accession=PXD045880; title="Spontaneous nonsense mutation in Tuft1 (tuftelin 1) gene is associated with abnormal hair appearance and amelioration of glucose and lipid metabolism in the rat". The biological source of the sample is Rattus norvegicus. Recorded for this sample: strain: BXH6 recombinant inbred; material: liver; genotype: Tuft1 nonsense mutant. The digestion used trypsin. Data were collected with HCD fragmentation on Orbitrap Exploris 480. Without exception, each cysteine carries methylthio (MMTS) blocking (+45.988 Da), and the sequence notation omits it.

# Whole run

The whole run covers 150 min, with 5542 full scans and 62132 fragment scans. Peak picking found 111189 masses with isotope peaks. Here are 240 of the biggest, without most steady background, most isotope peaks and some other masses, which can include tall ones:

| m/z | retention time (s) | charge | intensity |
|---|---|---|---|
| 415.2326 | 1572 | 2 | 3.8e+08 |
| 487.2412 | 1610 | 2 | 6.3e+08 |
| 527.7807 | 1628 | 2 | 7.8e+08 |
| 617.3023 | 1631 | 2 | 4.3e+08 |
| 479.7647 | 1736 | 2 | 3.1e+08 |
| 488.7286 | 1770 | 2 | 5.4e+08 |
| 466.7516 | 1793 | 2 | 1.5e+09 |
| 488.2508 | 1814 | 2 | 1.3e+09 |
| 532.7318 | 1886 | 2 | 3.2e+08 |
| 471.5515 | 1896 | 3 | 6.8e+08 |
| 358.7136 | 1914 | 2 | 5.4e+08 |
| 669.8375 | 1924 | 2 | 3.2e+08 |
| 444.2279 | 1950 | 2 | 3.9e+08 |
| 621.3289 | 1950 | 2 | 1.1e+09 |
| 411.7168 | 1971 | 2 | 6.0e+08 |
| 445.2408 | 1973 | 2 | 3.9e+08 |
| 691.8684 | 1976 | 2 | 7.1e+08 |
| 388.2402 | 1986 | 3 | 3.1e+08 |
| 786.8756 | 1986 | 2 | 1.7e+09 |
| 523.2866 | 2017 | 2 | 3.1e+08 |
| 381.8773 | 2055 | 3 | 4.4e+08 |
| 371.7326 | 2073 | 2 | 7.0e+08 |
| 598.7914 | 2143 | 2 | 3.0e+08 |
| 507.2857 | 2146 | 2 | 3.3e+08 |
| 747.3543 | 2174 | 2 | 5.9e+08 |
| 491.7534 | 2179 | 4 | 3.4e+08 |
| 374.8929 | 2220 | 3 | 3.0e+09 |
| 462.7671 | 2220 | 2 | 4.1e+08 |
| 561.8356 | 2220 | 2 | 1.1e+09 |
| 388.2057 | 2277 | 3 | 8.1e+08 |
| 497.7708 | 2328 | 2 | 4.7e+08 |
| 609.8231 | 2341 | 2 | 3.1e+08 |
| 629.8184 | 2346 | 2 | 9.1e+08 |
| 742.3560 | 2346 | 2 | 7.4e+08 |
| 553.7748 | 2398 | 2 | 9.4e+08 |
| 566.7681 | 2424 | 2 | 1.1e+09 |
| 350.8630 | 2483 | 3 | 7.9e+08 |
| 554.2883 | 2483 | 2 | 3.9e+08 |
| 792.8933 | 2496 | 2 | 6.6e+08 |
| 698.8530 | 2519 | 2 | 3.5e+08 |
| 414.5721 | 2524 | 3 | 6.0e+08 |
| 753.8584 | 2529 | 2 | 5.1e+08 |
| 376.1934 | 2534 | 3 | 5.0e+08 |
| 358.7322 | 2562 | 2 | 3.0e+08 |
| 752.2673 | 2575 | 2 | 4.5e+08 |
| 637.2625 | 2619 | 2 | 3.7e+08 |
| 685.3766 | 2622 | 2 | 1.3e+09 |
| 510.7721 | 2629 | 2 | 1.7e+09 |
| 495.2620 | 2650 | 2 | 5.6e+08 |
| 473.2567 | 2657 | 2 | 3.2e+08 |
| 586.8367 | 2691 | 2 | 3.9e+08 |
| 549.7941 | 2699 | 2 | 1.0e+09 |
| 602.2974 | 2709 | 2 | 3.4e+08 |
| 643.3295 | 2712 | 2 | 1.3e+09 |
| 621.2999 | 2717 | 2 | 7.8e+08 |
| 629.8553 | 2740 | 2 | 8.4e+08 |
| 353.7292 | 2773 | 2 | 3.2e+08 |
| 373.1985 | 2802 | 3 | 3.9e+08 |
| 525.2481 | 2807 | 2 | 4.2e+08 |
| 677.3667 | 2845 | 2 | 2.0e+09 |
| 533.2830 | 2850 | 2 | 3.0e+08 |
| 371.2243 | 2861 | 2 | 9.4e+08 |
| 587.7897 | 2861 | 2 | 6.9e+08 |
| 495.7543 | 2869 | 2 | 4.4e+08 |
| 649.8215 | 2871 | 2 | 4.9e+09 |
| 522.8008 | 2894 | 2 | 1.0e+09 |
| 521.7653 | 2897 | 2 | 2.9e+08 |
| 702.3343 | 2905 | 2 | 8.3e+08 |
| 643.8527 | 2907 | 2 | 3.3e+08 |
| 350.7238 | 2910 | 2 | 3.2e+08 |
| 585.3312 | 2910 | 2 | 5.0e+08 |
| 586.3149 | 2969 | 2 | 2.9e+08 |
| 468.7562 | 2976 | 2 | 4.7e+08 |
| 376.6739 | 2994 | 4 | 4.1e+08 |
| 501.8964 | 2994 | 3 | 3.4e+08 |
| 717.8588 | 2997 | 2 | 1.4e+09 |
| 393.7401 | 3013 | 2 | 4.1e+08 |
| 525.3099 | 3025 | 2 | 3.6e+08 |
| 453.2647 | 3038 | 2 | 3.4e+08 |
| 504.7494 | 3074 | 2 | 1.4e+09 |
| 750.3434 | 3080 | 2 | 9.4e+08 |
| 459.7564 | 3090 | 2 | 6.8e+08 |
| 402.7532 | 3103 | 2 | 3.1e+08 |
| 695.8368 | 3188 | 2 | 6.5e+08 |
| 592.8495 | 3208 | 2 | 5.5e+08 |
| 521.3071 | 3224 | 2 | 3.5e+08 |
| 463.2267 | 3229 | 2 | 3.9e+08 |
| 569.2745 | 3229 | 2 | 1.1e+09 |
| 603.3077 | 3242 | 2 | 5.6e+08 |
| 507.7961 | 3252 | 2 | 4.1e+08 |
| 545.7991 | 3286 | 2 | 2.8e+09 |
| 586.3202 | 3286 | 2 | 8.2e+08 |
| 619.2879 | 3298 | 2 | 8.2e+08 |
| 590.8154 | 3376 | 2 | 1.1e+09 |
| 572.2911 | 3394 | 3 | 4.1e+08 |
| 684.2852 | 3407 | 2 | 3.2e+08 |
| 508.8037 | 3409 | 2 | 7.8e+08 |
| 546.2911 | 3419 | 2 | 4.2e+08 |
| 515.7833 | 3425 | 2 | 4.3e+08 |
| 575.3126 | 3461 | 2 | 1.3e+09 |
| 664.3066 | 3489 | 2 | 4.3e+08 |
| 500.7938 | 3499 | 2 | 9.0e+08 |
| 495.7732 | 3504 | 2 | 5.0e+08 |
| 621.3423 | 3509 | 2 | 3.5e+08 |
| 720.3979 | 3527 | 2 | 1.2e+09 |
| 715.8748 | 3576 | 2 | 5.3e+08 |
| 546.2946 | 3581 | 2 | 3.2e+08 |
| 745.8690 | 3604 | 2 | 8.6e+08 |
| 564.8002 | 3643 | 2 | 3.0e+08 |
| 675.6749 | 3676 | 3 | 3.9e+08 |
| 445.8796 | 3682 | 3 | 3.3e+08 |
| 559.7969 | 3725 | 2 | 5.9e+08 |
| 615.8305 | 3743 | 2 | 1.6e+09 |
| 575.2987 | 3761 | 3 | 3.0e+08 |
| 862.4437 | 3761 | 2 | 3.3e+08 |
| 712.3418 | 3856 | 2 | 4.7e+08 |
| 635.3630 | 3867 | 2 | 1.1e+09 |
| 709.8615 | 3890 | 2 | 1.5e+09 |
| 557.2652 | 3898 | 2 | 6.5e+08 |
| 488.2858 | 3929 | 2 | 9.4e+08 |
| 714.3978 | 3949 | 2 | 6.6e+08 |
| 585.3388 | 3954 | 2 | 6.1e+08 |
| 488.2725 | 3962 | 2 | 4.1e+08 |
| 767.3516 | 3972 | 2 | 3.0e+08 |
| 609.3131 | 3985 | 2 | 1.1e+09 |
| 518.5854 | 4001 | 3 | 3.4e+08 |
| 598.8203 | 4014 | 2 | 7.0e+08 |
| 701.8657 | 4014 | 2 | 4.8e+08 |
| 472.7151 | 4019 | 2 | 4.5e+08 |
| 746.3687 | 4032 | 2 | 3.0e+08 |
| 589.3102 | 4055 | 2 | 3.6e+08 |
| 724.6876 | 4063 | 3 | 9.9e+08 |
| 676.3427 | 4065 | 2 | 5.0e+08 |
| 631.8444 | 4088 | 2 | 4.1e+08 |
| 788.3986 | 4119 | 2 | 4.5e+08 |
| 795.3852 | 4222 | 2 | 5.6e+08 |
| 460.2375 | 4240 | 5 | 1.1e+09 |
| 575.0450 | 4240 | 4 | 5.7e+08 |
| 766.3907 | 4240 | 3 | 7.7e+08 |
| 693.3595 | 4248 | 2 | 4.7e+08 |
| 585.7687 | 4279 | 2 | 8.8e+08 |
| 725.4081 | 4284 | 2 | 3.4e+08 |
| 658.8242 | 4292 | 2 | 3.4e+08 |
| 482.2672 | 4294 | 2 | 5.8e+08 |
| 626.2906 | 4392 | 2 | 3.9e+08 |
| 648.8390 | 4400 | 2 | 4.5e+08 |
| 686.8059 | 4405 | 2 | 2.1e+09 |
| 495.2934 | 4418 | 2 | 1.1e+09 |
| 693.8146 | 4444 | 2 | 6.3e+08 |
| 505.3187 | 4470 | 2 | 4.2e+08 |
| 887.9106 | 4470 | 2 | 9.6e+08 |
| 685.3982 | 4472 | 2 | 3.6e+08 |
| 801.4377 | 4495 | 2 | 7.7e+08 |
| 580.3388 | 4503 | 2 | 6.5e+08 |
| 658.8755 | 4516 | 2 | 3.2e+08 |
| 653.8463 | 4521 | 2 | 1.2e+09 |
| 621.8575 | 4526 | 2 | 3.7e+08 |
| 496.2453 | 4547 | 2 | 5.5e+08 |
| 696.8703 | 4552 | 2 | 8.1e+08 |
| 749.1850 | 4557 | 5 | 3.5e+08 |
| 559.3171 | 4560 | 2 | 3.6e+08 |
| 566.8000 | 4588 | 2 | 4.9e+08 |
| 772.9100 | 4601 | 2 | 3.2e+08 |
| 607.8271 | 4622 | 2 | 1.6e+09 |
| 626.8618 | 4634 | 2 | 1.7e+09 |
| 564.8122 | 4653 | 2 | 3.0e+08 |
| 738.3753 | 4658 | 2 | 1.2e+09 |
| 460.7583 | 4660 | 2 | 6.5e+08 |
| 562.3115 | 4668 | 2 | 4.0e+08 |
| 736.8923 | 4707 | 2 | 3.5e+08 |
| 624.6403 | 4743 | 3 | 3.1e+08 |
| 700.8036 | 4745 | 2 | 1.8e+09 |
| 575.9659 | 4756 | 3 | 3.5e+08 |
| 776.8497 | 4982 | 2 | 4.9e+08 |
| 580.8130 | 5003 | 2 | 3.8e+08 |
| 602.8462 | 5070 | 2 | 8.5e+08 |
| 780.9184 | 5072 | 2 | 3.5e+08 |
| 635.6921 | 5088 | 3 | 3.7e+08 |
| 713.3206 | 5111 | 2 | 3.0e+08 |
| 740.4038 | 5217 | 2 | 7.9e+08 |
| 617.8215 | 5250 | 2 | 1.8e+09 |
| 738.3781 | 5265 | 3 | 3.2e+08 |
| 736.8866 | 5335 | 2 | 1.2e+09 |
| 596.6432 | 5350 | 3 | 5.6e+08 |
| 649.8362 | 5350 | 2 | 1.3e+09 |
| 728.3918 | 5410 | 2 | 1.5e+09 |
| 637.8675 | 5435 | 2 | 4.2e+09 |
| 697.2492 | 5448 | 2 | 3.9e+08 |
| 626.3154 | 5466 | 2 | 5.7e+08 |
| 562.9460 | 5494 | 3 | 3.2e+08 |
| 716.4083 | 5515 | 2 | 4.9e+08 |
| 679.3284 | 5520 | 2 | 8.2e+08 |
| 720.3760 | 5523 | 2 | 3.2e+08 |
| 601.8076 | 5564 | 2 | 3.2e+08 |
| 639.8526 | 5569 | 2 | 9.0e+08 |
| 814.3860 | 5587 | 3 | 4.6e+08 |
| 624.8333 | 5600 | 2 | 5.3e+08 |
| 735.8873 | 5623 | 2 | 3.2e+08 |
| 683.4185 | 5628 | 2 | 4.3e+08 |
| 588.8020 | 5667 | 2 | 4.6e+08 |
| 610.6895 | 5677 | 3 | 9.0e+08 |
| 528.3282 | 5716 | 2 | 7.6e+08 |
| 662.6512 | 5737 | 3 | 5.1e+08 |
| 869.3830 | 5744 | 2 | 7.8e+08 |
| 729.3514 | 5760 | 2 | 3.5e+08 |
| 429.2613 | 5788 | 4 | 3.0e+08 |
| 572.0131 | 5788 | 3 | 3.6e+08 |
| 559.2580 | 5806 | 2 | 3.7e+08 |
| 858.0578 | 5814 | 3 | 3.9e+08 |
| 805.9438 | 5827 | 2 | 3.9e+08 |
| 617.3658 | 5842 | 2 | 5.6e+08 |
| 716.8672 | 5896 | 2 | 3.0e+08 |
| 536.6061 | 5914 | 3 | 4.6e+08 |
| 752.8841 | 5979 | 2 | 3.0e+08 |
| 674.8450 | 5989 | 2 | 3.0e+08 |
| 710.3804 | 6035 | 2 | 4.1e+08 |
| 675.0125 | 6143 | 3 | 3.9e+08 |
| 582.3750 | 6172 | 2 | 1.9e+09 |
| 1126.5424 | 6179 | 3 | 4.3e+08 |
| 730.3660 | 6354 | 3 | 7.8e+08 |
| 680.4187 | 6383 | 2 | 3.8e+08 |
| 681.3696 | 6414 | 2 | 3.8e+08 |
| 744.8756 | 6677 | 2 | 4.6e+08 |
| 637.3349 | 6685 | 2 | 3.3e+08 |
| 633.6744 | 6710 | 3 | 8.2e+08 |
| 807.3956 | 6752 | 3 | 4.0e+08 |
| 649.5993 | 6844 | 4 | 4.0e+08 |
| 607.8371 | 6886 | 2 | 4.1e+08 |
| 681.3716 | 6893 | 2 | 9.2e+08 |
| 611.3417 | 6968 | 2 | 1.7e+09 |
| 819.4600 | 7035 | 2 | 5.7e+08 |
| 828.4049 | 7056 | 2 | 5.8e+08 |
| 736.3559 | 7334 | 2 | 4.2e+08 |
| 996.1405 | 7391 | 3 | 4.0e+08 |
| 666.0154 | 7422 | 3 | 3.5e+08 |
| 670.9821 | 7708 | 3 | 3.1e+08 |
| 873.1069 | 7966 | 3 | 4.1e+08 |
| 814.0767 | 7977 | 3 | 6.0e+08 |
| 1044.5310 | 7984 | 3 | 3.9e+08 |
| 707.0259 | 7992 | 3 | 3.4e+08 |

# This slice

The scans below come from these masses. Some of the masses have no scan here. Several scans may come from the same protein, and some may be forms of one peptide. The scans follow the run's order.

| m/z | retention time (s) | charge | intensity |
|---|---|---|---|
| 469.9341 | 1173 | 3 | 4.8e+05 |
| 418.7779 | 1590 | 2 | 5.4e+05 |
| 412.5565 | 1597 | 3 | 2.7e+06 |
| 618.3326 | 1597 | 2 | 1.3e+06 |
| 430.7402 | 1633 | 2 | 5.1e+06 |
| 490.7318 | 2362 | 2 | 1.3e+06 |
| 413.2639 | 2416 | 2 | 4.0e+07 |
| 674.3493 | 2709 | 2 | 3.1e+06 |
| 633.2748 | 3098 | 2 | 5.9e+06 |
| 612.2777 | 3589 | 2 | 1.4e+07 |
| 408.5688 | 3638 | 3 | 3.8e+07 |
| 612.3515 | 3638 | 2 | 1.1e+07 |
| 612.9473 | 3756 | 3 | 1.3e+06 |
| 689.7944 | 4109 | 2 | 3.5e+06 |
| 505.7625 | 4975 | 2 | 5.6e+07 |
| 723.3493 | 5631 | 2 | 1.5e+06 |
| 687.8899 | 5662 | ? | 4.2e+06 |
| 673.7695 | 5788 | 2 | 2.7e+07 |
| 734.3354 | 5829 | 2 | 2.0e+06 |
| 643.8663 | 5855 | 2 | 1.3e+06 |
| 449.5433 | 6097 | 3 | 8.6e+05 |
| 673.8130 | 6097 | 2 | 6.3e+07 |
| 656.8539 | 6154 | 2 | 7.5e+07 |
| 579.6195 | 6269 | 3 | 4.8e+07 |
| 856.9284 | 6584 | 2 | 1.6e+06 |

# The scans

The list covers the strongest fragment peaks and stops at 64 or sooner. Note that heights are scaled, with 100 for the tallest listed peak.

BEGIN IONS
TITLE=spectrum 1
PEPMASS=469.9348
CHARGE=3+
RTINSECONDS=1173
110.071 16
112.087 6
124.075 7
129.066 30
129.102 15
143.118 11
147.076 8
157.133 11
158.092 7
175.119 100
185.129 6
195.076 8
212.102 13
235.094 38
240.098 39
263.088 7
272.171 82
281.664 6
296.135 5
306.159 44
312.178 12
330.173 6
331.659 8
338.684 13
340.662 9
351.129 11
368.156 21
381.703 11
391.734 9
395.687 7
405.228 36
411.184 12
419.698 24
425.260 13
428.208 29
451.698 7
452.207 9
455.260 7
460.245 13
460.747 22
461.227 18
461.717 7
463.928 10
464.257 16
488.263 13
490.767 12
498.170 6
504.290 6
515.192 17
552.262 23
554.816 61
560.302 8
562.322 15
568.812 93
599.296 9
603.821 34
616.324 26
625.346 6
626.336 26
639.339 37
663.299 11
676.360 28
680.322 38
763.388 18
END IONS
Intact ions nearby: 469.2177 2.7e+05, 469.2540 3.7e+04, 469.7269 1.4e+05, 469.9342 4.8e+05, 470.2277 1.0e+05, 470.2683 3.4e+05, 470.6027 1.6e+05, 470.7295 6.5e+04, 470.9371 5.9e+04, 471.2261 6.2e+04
Candidate peptides:
1) LASRPTRPQEPR - 70%
2) another sequence or form - 30%
Marked peaks:
112.09,immonium R-NH3
157.13,a2
158.09,y1-NH3
175.12,y1
185.13,b2
272.17,y2
391.73,b7^2
463.93,precursor-H2O^3
464.26,precursor-NH3^3
490.77,y8^2
504.29,b9^2
560.30,b10-NH3^2
568.81,b10^2
603.82,y10-NH3^2
639.34,y11-NH3^2

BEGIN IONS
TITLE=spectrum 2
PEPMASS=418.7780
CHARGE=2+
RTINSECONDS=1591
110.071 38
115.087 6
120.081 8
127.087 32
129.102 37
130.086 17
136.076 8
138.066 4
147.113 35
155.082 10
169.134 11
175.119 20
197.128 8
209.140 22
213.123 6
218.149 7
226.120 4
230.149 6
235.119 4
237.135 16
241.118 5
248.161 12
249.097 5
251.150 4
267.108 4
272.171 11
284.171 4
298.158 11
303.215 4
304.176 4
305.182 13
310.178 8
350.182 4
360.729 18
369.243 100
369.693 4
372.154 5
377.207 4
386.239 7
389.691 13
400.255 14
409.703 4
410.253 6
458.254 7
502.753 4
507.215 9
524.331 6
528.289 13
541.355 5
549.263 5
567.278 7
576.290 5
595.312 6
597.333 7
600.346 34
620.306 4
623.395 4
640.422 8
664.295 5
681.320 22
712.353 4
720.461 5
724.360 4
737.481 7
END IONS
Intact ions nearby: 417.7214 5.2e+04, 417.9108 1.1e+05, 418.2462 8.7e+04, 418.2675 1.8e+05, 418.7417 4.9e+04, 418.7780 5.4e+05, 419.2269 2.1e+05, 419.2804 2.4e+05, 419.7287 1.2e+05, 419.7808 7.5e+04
Candidate peptides:
1) VPVIRPR - 95%
Marked peaks:
169.13,a2
175.12,y1
197.13,b2
272.17,y2
360.73,y6-NH3^2
369.24,y6^2
524.33,y4-NH3
541.36,y4
623.40,y5-NH3
640.42,y5
737.48,y6

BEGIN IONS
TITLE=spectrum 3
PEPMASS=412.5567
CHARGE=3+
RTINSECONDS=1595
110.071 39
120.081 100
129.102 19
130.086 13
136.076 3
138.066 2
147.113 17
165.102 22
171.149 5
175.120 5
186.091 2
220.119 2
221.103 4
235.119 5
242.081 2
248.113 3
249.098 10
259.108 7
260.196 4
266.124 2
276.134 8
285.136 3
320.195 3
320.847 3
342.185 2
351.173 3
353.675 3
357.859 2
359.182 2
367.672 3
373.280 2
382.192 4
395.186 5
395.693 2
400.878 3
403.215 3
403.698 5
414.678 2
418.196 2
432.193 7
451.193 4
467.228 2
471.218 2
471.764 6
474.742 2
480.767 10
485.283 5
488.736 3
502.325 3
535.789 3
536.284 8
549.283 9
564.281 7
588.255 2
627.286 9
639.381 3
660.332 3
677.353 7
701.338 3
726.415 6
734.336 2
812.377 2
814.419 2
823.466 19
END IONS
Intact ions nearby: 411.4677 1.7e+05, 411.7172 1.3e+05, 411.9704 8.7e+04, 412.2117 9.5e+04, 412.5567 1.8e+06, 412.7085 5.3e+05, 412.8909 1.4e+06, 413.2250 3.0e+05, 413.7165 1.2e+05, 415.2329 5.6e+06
Candidate peptides:
1) FQHPSHELLK - 99%
Marked peaks:
110.07,immonium H
120.08,immonium F
129.10,y1-H2O
130.09,y1-NH3
147.11,y1
235.12,int HP
259.11,b2-NH3
260.20,y2
266.12,int QH
276.13,b2
320.20,y5^2
320.85,y8^3
367.67,b6^2
373.28,y3
395.19,b3-H2O
432.19,b7^2
451.19,int PSHE
467.23,int SHEL
471.76,y8-H2O^2
480.77,y8^2
488.74,b8^2
502.33,y4
535.79,y9-H2O^2
536.28,y9-NH3^2
564.28,int PSHEL
639.38,y5
726.42,y6
734.34,b6
823.47,y7

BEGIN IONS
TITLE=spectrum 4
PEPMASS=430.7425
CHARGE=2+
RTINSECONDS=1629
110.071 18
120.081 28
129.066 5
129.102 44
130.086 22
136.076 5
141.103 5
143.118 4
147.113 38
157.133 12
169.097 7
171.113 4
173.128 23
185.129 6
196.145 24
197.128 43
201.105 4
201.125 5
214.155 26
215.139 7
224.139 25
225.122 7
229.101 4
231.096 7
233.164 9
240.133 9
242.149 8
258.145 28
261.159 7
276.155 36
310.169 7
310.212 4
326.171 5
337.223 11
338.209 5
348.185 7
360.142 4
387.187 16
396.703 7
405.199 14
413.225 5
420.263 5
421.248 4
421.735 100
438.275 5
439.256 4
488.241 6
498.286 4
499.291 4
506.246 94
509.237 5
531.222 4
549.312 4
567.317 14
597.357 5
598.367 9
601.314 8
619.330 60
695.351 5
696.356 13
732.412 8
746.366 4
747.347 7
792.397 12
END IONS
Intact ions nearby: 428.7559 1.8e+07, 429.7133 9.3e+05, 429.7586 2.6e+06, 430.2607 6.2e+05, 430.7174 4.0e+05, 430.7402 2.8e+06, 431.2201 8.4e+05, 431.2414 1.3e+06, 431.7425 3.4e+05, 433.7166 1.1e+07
Candidate peptides:
1) QLITEEK - 99%
Marked peaks:
129.10,y1-H2O
130.09,y1-NH3
147.11,y1
197.13,int IT-H2O
214.16,a2
215.14,int IT
224.14,b2-H2O
225.12,b2-NH3
231.10,int TE
242.15,b2
258.15,y2-H2O
276.16,y2
310.17,y5^2
337.22,b3-H2O
338.21,b3-NH3
360.14,int TEE
387.19,y3-H2O
405.20,y3
421.74,precursor-H2O^2
438.28,b4-H2O
439.26,b4-NH3
506.25,y4
567.32,b5-H2O
601.31,y5-H2O
619.33,y5
696.36,b6-H2O
732.41,y6

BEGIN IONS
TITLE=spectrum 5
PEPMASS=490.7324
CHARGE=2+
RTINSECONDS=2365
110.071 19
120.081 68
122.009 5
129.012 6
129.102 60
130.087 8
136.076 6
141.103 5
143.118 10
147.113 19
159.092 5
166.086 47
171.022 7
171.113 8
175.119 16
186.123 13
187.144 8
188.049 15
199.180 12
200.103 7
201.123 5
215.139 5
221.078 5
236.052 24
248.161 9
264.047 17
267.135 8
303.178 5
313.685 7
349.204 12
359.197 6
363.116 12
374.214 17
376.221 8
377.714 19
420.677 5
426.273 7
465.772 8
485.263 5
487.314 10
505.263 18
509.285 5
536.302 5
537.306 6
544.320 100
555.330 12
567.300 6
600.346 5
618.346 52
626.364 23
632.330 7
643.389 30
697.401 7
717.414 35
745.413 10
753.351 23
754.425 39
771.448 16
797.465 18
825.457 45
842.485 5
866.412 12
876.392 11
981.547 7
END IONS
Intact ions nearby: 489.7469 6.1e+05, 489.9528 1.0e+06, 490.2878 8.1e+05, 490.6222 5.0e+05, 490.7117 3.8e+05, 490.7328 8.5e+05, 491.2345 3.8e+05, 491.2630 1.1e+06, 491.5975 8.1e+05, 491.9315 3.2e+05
Candidate peptides:
1) NCVLEQTK - 99%
Marked peaks:
129.10,y1-H2O
130.09,y1-NH3
147.11,y1
236.05,a2
248.16,y2
264.05,b2
359.20,y3-NH3
363.12,b3
376.22,y3
505.26,y4
618.35,y5
717.41,y6
866.41,y7
Another precursor seems to contribute: TRPTVAAGAVGLAQR/3 at m/z 489.95, with y1 175.12, y2 303.18, y3 374.21, y5 544.32, b6 626.36, y6 643.39, b7 697.40, b8 754.43, y8 771.45, b9 825.46, y9 842.49, b11 981.55

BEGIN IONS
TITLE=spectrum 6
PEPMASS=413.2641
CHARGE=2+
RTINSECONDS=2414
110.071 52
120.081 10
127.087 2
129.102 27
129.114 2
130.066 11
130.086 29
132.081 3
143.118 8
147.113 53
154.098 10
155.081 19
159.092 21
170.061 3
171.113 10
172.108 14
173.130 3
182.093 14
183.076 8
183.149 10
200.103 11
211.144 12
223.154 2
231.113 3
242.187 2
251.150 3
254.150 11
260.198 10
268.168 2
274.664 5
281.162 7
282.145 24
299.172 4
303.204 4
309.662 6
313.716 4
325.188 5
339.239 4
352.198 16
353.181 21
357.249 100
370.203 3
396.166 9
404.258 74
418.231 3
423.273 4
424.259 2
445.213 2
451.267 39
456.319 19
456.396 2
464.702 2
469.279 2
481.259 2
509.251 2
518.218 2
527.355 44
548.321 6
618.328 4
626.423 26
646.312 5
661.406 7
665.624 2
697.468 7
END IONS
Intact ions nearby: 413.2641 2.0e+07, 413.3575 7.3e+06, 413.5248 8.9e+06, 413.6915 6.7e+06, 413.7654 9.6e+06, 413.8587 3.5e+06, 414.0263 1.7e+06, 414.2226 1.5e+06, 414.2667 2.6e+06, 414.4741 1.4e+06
Candidate peptides:
1) QAVAVPLK - 99%
Marked peaks:
129.10,y1-H2O
130.09,y1-NH3
143.12,int AV-CO
147.11,y1
171.11,int AV
172.11,a2
182.09,b2-H2O
183.08,b2-NH3
183.15,int PL-CO
200.10,b2
211.14,int PL
242.19,y2-H2O
260.20,y2
268.17,int AVP
281.16,b3-H2O
282.15,b3-NH3
299.17,b3
313.72,y6^2
339.24,y3-H2O
352.20,b4-H2O
353.18,b4-NH3
357.25,y3
404.26,precursor-H2O^2
451.27,b5-H2O
456.32,y4
469.28,b5
527.36,y5
548.32,b6-H2O
626.42,y6
661.41,b7-H2O
697.47,y7

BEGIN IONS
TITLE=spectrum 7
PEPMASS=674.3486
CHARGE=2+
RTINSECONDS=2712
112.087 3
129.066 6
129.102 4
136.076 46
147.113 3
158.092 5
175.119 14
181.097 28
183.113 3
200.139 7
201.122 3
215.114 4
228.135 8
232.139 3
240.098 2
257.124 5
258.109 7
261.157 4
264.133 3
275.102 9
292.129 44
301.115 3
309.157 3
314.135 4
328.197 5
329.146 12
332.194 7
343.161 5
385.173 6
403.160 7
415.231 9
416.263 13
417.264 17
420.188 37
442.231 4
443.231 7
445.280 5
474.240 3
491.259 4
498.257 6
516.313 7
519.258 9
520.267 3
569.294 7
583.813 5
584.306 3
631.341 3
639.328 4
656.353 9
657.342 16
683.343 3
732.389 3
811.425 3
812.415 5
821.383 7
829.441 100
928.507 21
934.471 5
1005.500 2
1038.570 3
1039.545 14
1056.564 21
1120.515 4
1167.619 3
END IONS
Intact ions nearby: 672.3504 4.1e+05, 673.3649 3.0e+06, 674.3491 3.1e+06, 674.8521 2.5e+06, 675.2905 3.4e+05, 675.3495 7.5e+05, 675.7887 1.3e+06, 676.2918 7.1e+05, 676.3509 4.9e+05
Candidate peptides:
1) YQQVPTDALANK - 99%
Marked peaks:
129.10,y1-H2O
136.08,immonium Y
147.11,y1
200.14,int QV-CO
228.14,int QV
257.12,int QQ
261.16,y2
264.13,a2
275.10,b2-NH3
292.13,b2
314.14,int PTD
332.19,y3
385.17,int PTDA
403.16,b3-NH3
415.23,y8^2
420.19,b3
445.28,y4
491.26,a4
498.26,int PTDAL
516.31,y5
519.26,b4
520.27,y10-NH3^2
569.29,int PTDALA
583.81,y11-H2O^2
584.31,y11-NH3^2
631.34,y6
732.39,y7
811.43,y8-H2O
812.42,y8-NH3
829.44,y8
928.51,y9
1038.57,y10-H2O
1039.55,y10-NH3
1056.56,y10

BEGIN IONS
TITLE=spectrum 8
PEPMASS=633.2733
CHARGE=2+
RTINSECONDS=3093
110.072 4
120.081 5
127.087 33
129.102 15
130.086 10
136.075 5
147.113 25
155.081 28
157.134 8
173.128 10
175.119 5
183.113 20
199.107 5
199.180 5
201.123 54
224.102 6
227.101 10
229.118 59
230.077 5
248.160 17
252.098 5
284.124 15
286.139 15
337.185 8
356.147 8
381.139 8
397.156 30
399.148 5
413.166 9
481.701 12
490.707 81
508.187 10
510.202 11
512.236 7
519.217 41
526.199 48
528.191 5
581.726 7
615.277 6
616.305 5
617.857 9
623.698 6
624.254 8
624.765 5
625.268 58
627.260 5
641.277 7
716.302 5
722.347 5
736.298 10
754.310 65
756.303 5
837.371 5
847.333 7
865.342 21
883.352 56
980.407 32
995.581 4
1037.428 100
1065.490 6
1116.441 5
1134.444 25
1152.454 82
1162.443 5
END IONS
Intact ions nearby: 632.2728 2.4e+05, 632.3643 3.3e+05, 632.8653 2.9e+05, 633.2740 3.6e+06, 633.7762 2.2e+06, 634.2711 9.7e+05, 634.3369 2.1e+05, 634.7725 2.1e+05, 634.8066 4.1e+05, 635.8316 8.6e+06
Candidate peptides:
1) LDGPEEVECTK - 99%
Marked peaks:
127.09,int GP-CO
129.10,y1-H2O
130.09,y1-NH3
147.11,y1
155.08,int GP
199.11,int PE-CO
201.12,a2
227.10,int PE
229.12,b2
248.16,y2
284.12,int GPE
286.14,b3
356.15,int PEE
397.16,y3
399.15,int DGPE
413.17,int GPEE
481.70,y8-H2O^2
490.71,y8^2
508.19,y4-H2O
512.24,b5
519.22,y9^2
526.20,y4
624.77,precursor-NH3^2
625.27,y5
641.28,b6
736.30,y6-H2O
754.31,y6
865.34,y7-H2O
883.35,y7
980.41,y8
1037.43,y9
1134.44,y10-H2O
1152.45,y10

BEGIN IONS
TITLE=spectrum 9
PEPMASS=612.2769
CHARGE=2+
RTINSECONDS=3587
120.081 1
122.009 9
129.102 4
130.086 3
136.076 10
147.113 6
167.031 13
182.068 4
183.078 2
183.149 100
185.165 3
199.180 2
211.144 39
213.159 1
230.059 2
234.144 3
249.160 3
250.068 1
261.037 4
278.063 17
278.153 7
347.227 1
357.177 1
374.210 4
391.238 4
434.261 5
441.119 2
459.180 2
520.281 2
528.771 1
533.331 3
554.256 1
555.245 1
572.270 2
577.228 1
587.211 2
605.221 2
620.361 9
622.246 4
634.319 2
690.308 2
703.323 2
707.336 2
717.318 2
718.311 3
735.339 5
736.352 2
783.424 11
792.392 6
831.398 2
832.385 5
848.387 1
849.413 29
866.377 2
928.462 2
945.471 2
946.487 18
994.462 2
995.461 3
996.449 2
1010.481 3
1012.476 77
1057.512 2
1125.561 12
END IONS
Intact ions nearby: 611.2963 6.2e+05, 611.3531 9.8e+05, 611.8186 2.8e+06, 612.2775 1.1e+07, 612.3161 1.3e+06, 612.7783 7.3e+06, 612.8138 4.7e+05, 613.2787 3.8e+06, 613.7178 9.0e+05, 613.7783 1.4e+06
Candidate peptides:
1) CQYYSVSLSK - 99%
Marked peaks:
122.01,a1
129.10,y1-H2O
130.09,y1-NH3
136.08,immonium Y
147.11,y1
234.14,y2
250.07,a2
261.04,b2-NH3
278.06,b2
347.23,y3
434.26,y4
528.77,y9-H2O^2
533.33,y5
620.36,y6
783.42,y7
946.49,y8
1057.51,y9-NH3

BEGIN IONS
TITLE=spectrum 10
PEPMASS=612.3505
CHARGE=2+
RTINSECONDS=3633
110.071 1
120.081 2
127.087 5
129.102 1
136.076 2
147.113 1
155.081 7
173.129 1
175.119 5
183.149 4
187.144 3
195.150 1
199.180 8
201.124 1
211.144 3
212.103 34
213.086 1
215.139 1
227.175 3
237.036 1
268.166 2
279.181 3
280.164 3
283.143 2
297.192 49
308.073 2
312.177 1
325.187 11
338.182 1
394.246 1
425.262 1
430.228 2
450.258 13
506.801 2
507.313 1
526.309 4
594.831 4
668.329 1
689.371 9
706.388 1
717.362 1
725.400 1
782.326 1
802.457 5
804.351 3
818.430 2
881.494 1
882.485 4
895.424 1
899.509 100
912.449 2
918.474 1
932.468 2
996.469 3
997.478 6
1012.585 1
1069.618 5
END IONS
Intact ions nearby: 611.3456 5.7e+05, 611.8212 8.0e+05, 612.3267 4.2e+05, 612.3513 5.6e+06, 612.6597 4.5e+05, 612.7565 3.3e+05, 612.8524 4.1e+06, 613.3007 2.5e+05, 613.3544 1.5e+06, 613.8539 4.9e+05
Candidate peptides:
1) GPGLPLYTLHR - 99%
Marked peaks:
110.07,immonium H
127.09,a2
136.08,immonium Y
155.08,b2
175.12,y1
183.15,int LP-CO
187.14,int TL-CO
211.14,int LP
212.10,b3
215.14,int TL
268.17,int PGL
297.19,a4
312.18,y2
325.19,b4
425.26,y3
450.26,y7^2
506.80,y8^2
526.31,y4
689.37,y5
725.40,int PLYTLH
802.46,y6
881.49,y7-H2O
882.49,y7-NH3
899.51,y7
1012.59,y8
1069.62,y9

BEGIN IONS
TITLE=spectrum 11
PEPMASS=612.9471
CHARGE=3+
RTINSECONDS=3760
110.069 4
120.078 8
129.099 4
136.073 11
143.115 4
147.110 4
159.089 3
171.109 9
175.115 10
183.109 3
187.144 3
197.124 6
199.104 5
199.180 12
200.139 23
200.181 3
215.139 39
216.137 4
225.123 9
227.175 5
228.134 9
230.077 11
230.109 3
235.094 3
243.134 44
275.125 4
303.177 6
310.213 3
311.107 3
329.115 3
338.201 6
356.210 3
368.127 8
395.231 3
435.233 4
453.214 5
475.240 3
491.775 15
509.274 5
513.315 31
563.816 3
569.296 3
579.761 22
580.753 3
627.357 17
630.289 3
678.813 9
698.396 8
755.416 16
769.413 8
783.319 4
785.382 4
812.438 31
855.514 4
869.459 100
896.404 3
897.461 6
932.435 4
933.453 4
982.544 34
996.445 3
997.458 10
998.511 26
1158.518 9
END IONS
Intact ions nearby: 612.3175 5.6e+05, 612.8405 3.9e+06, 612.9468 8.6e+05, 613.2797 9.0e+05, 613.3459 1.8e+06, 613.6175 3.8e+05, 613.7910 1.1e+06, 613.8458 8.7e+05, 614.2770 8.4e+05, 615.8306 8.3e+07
Candidate peptides:
1) YM(+15.99)GLPTPEDNLDHYR - 90%
Marked peaks:
110.07,immonium H
311.11,b2
368.13,b3
475.24,y3
579.76,y9^2
630.29,y10^2
678.81,y11^2
932.44,y7
1158.52,y9
Another precursor seems to contribute: ELLGGGANPLQR/2 at m/z 612.84, with b2 243.13, y2 303.18, y4 513.32, y5 627.36, y6 698.40, y7 755.42, y8 812.44, y9 869.46, y10 982.54

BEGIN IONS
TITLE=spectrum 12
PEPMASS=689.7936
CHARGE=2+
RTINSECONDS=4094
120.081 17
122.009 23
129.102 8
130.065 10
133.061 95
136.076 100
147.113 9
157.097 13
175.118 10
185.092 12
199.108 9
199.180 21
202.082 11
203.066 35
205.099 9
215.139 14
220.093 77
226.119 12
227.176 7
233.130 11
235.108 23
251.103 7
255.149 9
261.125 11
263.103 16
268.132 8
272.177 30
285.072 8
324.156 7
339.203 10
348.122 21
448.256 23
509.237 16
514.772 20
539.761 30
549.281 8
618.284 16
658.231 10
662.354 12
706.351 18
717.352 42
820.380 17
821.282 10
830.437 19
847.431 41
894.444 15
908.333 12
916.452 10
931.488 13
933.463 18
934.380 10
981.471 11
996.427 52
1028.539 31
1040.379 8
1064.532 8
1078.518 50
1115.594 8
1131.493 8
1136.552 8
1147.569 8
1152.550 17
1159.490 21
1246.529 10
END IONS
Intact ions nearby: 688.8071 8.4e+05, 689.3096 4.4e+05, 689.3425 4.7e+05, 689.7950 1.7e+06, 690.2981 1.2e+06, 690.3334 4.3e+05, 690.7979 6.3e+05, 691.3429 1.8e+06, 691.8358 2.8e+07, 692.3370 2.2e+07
Candidate peptides:
1) LPQPPEGQCYSN - 99%
Marked peaks:
133.06,y1
136.08,immonium Y
202.08,y2-H2O
203.07,y2-NH3
220.09,y2
324.16,int PPE
339.20,b3
509.24,int PPEGQ
658.23,int PPEGQC
662.35,b6
847.43,b8
996.43,b9
1040.38,y9
1131.49,a10
1159.49,b10
1246.53,b11
Another precursor seems to contribute: DFSPTIVEDQAR/2 at m/z 689.34, with y1 175.12, b2 263.10, y5 618.28, y6 717.35, y7 830.44, y8 931.49, y9 1028.54

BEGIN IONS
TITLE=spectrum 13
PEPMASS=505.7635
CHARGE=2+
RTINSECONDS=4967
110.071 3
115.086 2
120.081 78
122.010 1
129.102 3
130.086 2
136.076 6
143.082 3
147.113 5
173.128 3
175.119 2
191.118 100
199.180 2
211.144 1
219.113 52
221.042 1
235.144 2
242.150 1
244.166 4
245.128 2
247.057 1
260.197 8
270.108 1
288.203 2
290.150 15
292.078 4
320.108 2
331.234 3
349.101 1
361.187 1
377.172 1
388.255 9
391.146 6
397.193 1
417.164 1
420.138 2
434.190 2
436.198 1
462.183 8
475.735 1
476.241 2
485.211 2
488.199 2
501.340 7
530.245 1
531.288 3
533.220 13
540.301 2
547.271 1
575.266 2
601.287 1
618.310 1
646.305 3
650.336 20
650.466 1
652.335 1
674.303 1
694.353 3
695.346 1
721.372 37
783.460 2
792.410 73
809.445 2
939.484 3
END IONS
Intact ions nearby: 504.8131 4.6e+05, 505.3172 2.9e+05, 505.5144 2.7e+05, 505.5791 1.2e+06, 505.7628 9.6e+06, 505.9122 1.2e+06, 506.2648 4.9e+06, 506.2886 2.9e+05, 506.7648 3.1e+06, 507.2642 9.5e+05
Candidate peptides:
1) AFAACLGAIK - 99%
Marked peaks:
115.09,int AA-CO
120.08,immonium F
129.10,y1-H2O
130.09,y1-NH3
143.08,int AA
147.11,y1
191.12,a2
219.11,b2
221.04,int AC
242.15,int LGA
260.20,y2
290.15,b3
292.08,int AAC
320.11,int CLG
331.23,y3
361.19,b4
388.26,y4
391.15,int ACLG
501.34,y5
650.34,y6
721.37,y7
792.41,y8
939.48,y9

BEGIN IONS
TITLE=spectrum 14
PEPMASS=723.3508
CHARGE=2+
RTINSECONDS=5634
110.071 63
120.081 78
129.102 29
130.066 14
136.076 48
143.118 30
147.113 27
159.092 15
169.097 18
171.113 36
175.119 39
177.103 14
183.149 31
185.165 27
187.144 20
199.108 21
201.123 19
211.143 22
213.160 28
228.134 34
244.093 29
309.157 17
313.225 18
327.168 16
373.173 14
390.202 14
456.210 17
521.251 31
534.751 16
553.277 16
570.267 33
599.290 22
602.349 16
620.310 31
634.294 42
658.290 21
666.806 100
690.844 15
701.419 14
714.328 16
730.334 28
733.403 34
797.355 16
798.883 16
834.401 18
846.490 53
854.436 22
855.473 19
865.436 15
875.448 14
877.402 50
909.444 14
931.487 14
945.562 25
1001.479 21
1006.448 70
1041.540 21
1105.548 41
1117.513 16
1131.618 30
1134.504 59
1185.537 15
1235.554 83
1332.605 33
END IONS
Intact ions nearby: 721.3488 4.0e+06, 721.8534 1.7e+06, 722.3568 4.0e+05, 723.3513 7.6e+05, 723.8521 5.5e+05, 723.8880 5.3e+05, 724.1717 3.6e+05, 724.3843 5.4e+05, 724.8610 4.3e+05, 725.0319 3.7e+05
Candidate peptides:
1) IPTQEFMNYFR - 99%
Marked peaks:
120.08,immonium F
136.08,immonium Y
175.12,y1
183.15,a2
211.14,b2
309.16,int PTQ-H2O
327.17,int PTQ
456.21,int PTQE
599.29,y4
658.29,y10-NH3^2
666.81,y10^2
730.33,y5
877.40,y6
1006.45,y7
1134.50,y8
1235.55,y9
1332.61,y10

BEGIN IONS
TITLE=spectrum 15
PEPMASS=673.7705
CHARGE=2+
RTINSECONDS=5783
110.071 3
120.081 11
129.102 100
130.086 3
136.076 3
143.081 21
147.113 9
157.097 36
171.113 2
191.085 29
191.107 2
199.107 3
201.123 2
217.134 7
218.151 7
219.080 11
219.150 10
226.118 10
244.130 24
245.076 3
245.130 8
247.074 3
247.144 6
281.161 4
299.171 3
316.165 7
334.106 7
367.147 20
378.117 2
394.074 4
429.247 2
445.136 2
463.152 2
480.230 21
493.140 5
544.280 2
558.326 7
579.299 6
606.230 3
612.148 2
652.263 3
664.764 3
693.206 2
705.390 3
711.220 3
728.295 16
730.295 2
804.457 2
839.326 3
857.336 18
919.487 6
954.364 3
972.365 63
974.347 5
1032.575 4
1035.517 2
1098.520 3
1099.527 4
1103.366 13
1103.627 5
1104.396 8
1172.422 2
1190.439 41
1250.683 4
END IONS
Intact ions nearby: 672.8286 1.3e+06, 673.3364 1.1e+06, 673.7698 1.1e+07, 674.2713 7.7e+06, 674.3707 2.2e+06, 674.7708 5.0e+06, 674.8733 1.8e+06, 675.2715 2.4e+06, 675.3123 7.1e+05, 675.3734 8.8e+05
Candidate peptides:
1) GVSMDECVLCAK - 99%
Marked peaks:
129.10,a2
130.09,y1-NH3
147.11,y1
157.10,b2
191.09,int SM-CO
201.12,y2-NH3
218.15,y2
219.08,int SM
226.12,b3-H2O
244.13,b3
245.08,int DE
247.07,int MD
334.11,int SMD
367.15,y3
378.12,int ECV
394.07,int DEC
463.15,int SMDE
480.23,y4
493.14,int DECV
579.30,y5
664.76,precursor-H2O^2
728.30,y6
839.33,y7-H2O
857.34,y7
954.36,y8-H2O
972.37,y8
1172.42,y10-H2O
1190.44,y10

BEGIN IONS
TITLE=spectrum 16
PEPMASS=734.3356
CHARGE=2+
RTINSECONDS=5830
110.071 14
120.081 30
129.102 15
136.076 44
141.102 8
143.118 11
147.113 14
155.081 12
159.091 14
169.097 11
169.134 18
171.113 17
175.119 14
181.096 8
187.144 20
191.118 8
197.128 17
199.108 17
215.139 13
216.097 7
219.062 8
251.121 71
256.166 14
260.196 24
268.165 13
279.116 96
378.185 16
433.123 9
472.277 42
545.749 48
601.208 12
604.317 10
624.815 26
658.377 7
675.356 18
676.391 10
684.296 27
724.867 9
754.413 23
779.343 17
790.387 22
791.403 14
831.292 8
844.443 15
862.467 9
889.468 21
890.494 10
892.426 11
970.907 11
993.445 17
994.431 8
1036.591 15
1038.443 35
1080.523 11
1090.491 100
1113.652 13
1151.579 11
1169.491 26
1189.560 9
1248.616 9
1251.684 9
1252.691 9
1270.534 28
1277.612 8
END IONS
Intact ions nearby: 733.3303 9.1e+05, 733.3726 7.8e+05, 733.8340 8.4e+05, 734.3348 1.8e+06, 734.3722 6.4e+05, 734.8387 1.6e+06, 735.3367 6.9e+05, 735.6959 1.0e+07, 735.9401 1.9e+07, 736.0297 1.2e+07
Candidate peptides:
1) MFVPCGESVPDLK - 99%
Marked peaks:
120.08,immonium F
129.10,y1-H2O
147.11,y1
251.12,a2
260.20,y2
279.12,b2
378.19,b3
433.12,int PCGE
472.28,y4
545.75,y10^2
658.38,y6
844.44,y8
993.45,y9
1090.49,y10
1189.56,y11

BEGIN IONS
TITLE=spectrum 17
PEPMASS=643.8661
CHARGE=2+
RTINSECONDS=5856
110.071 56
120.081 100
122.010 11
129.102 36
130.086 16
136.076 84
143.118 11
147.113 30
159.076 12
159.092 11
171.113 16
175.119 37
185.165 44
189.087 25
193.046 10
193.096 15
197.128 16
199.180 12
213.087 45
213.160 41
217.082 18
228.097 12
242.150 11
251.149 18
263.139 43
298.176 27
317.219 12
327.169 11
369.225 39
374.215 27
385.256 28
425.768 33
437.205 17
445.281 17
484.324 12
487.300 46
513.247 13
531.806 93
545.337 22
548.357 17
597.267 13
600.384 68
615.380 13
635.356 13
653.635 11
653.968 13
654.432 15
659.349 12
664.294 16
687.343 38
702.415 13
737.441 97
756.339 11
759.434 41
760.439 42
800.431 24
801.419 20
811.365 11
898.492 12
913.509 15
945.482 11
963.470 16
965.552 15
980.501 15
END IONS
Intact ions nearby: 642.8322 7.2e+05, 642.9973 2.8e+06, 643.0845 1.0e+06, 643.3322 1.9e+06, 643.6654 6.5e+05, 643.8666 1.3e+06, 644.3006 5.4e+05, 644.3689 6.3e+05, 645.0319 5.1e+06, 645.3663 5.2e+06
Candidate peptides:
1) (-17.03)-QLPDIHLLAQR - 99%
Marked peaks:
110.07,immonium H
175.12,y1
197.13,a2
369.23,y6^2
374.22,y3
425.77,y7^2
437.21,b4
487.30,y4
531.81,y9^2
600.38,y5
635.36,precursor-NH3^2
659.35,a6
687.34,b6
737.44,y6
800.43,b7
913.51,b8
965.55,y8

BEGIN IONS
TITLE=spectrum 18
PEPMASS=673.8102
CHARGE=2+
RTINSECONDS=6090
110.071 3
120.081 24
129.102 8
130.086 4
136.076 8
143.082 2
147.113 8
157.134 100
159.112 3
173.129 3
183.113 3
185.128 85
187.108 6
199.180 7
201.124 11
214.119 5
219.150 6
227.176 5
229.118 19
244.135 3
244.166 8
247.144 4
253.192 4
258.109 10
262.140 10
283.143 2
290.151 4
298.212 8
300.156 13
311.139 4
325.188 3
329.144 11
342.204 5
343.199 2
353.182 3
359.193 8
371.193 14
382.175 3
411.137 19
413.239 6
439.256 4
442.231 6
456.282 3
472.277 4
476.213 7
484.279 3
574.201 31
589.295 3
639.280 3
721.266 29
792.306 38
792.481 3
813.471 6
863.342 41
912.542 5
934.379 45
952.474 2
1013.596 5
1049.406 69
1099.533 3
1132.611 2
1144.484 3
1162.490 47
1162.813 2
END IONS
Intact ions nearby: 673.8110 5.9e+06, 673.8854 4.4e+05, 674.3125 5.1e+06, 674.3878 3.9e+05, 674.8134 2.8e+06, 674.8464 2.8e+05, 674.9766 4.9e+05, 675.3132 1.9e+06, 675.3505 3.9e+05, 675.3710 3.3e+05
Candidate peptides:
1) ALLDAAAFYCDK - 99%
Marked peaks:
120.08,immonium F
129.10,y1-H2O
130.09,y1-NH3
136.08,immonium Y
143.08,int AA
147.11,y1
157.13,a2
185.13,b2
199.18,int LL-CO
201.12,int LD-CO
214.12,int AAA
227.18,int LL
229.12,int LD
258.11,int DAA
262.14,y2
283.14,int FY-CO
290.15,int AAF
298.21,b3
300.16,int LDA
311.14,int FY
329.14,int DAAA
342.20,int LLD
371.19,int LDAA
382.18,int AFY
411.14,y3
413.24,b4
456.28,a5
484.28,b5
574.20,y4
721.27,y5
792.31,y6
863.34,y7
934.38,y8
1049.41,y9
1144.48,y10-H2O
1162.49,y10
Another precursor seems to contribute: VSFTVEVLLPDK/2 at m/z 673.88, with b2 187.11, y3 359.19, y4 472.28, y7 813.47, y8 912.54

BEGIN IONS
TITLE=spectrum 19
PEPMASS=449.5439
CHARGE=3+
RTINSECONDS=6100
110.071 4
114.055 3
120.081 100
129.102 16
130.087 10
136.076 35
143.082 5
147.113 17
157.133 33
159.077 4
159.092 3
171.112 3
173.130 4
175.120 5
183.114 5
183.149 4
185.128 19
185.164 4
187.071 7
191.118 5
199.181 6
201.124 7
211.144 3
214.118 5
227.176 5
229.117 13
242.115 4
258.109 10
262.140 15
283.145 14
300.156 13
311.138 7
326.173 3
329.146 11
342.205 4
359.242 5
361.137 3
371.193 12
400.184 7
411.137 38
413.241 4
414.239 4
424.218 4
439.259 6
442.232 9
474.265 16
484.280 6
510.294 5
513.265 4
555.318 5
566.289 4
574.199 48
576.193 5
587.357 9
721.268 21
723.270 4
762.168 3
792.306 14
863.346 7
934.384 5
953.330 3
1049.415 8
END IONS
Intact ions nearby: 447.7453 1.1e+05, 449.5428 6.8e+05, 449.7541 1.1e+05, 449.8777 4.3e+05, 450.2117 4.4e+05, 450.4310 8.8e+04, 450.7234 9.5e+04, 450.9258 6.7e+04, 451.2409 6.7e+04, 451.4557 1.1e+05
The same neutral mass as scan 18, at another charge and at about the same time. Recurring here: that scan's y2, y3, y4, y5, y6, y7, y8 and y9.
Candidate peptides:
1) ALLDAAAFYCDK - 99%
Marked peaks:
120.08,immonium F
129.10,y1-H2O
130.09,y1-NH3
136.08,immonium Y
143.08,int AA
147.11,y1
157.13,a2
159.08,int DA-CO
185.13,b2
187.07,int DA
199.18,int LL-CO
201.12,int LD-CO
214.12,int AAA
227.18,int LL
229.12,int LD
258.11,int DAA
262.14,y2
283.15,int FY-CO
300.16,int LDA
311.14,int FY
329.15,int DAAA
342.21,int LLD
361.14,y5^2
371.19,int LDAA
411.14,y3
413.24,b4
484.28,b5
555.32,b6
574.20,y4
721.27,y5
792.31,y6
863.35,y7
934.38,y8
1049.42,y9

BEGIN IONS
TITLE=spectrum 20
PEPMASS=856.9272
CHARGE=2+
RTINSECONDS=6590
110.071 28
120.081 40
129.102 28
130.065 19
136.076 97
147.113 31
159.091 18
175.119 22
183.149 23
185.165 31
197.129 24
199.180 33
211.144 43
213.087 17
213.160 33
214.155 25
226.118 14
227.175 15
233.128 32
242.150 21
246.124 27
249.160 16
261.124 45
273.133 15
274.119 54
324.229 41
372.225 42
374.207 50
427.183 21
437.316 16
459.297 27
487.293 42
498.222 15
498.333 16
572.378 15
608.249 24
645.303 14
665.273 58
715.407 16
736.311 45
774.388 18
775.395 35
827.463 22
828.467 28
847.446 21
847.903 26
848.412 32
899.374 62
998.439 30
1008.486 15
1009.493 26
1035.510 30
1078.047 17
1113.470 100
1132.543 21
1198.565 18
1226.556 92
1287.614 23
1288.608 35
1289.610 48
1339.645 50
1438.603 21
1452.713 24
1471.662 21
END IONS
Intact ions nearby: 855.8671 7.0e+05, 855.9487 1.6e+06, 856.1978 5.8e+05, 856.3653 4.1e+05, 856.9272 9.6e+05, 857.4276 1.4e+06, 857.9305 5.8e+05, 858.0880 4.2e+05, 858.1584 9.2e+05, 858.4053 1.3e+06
Candidate peptides:
1) YPLLIDVYAGPCSQK - 99%
Marked peaks:
129.10,y1-H2O
136.08,immonium Y
147.11,y1
183.15,int PL-CO
199.18,int LL-CO
211.14,int PL
226.12,int AGP
227.18,int LL
233.13,a2
261.12,b2
324.23,int PLL
374.21,b3
459.30,a4
487.29,b4
608.25,y5
665.27,y6
715.41,b6
736.31,y7
775.40,y14^2
847.90,precursor-H2O^2
848.41,precursor-NH3^2
899.37,y8
998.44,y9
1113.47,y10
1226.56,y11
1339.65,y12
1452.71,y13

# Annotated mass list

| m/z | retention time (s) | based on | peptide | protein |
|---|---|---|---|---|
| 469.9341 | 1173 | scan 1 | LASRPTRPQEPR (uncertain) | Larp1, if the peptide is right |
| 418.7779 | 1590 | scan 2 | VPVIRPR | Pde3b |
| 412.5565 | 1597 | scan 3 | FQHPSHELLK | Larp1 |
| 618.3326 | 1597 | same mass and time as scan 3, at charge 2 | FQHPSHELLK | Larp1 |
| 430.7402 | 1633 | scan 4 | QLITEEK | Dpp4 |
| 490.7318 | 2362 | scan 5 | NCVLEQTK | Itga2b |
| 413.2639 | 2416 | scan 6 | QAVAVPLK | Ftcd |
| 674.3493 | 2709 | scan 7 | YQQVPTDALANK | Larp1 |
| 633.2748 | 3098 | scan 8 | LDGPEEVECTK | Apoh |
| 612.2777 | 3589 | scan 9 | CQYYSVSLSK | Dpp4 |
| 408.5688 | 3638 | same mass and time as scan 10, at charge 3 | GPGLPLYTLHR | Dpp4 |
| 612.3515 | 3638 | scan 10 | GPGLPLYTLHR | Dpp4 |
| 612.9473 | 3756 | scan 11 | YM(+15.99)GLPTPEDNLDHYR | Dpp4 |
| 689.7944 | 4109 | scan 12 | LPQPPEGQCYSN | a variant or close relative of Ube2v2 |
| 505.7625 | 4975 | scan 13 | AFAACLGAIK | Ftcd |
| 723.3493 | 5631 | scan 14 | IPTQEFMNYFR | Pde3b |
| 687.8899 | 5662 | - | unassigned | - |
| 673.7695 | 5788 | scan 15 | GVSMDECVLCAK | Ftcd |
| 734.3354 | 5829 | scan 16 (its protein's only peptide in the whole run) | MFVPCGESVPDLK | Proteasome assembly chaperone 2 (A6IXV8) (rests on one peptide) |
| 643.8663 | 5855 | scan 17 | (-17.03)-QLPDIHLLAQR | Ptgs1 |
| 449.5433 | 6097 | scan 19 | ALLDAAAFYCDK | Ftcd |
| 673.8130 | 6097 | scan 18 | ALLDAAAFYCDK | Ftcd |
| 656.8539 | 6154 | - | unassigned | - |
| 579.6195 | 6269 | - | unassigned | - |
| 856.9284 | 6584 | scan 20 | YPLLIDVYAGPCSQK | Dpp4 |

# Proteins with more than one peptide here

- Scans 2 and 14: 2 peptides of cGMP-inhibited 3',5'-cyclic phosphodiesterase 3B (Pde3b, Q63085). These scans cover residues 270-276 and 697-707 of its 1108 residues.
- Scans 3 and 7: 2 peptides of La ribonucleoprotein 1, translational regulator (Larp1, A0A8I6GJC3). These scans cover residues 851-862 and 981-990 of its 1204 residues. Scan 1 may belong here too.
- Scans 4, 9, 10, 11 and 20: 5 peptides of Dipeptidyl peptidase 4 (Dpp4, P14740). These scans cover residues 139-145, 455-464, 475-485, 541-555 and 671-685 of its 767 residues.
- Scans 6, 13, 15, 18 and 19: 4 peptides of Formimidoyltransferase-cyclodeaminase (Ftcd, O88618). These scans cover residues 98-109, 277-288, 415-424 and 446-453 of its 541 residues.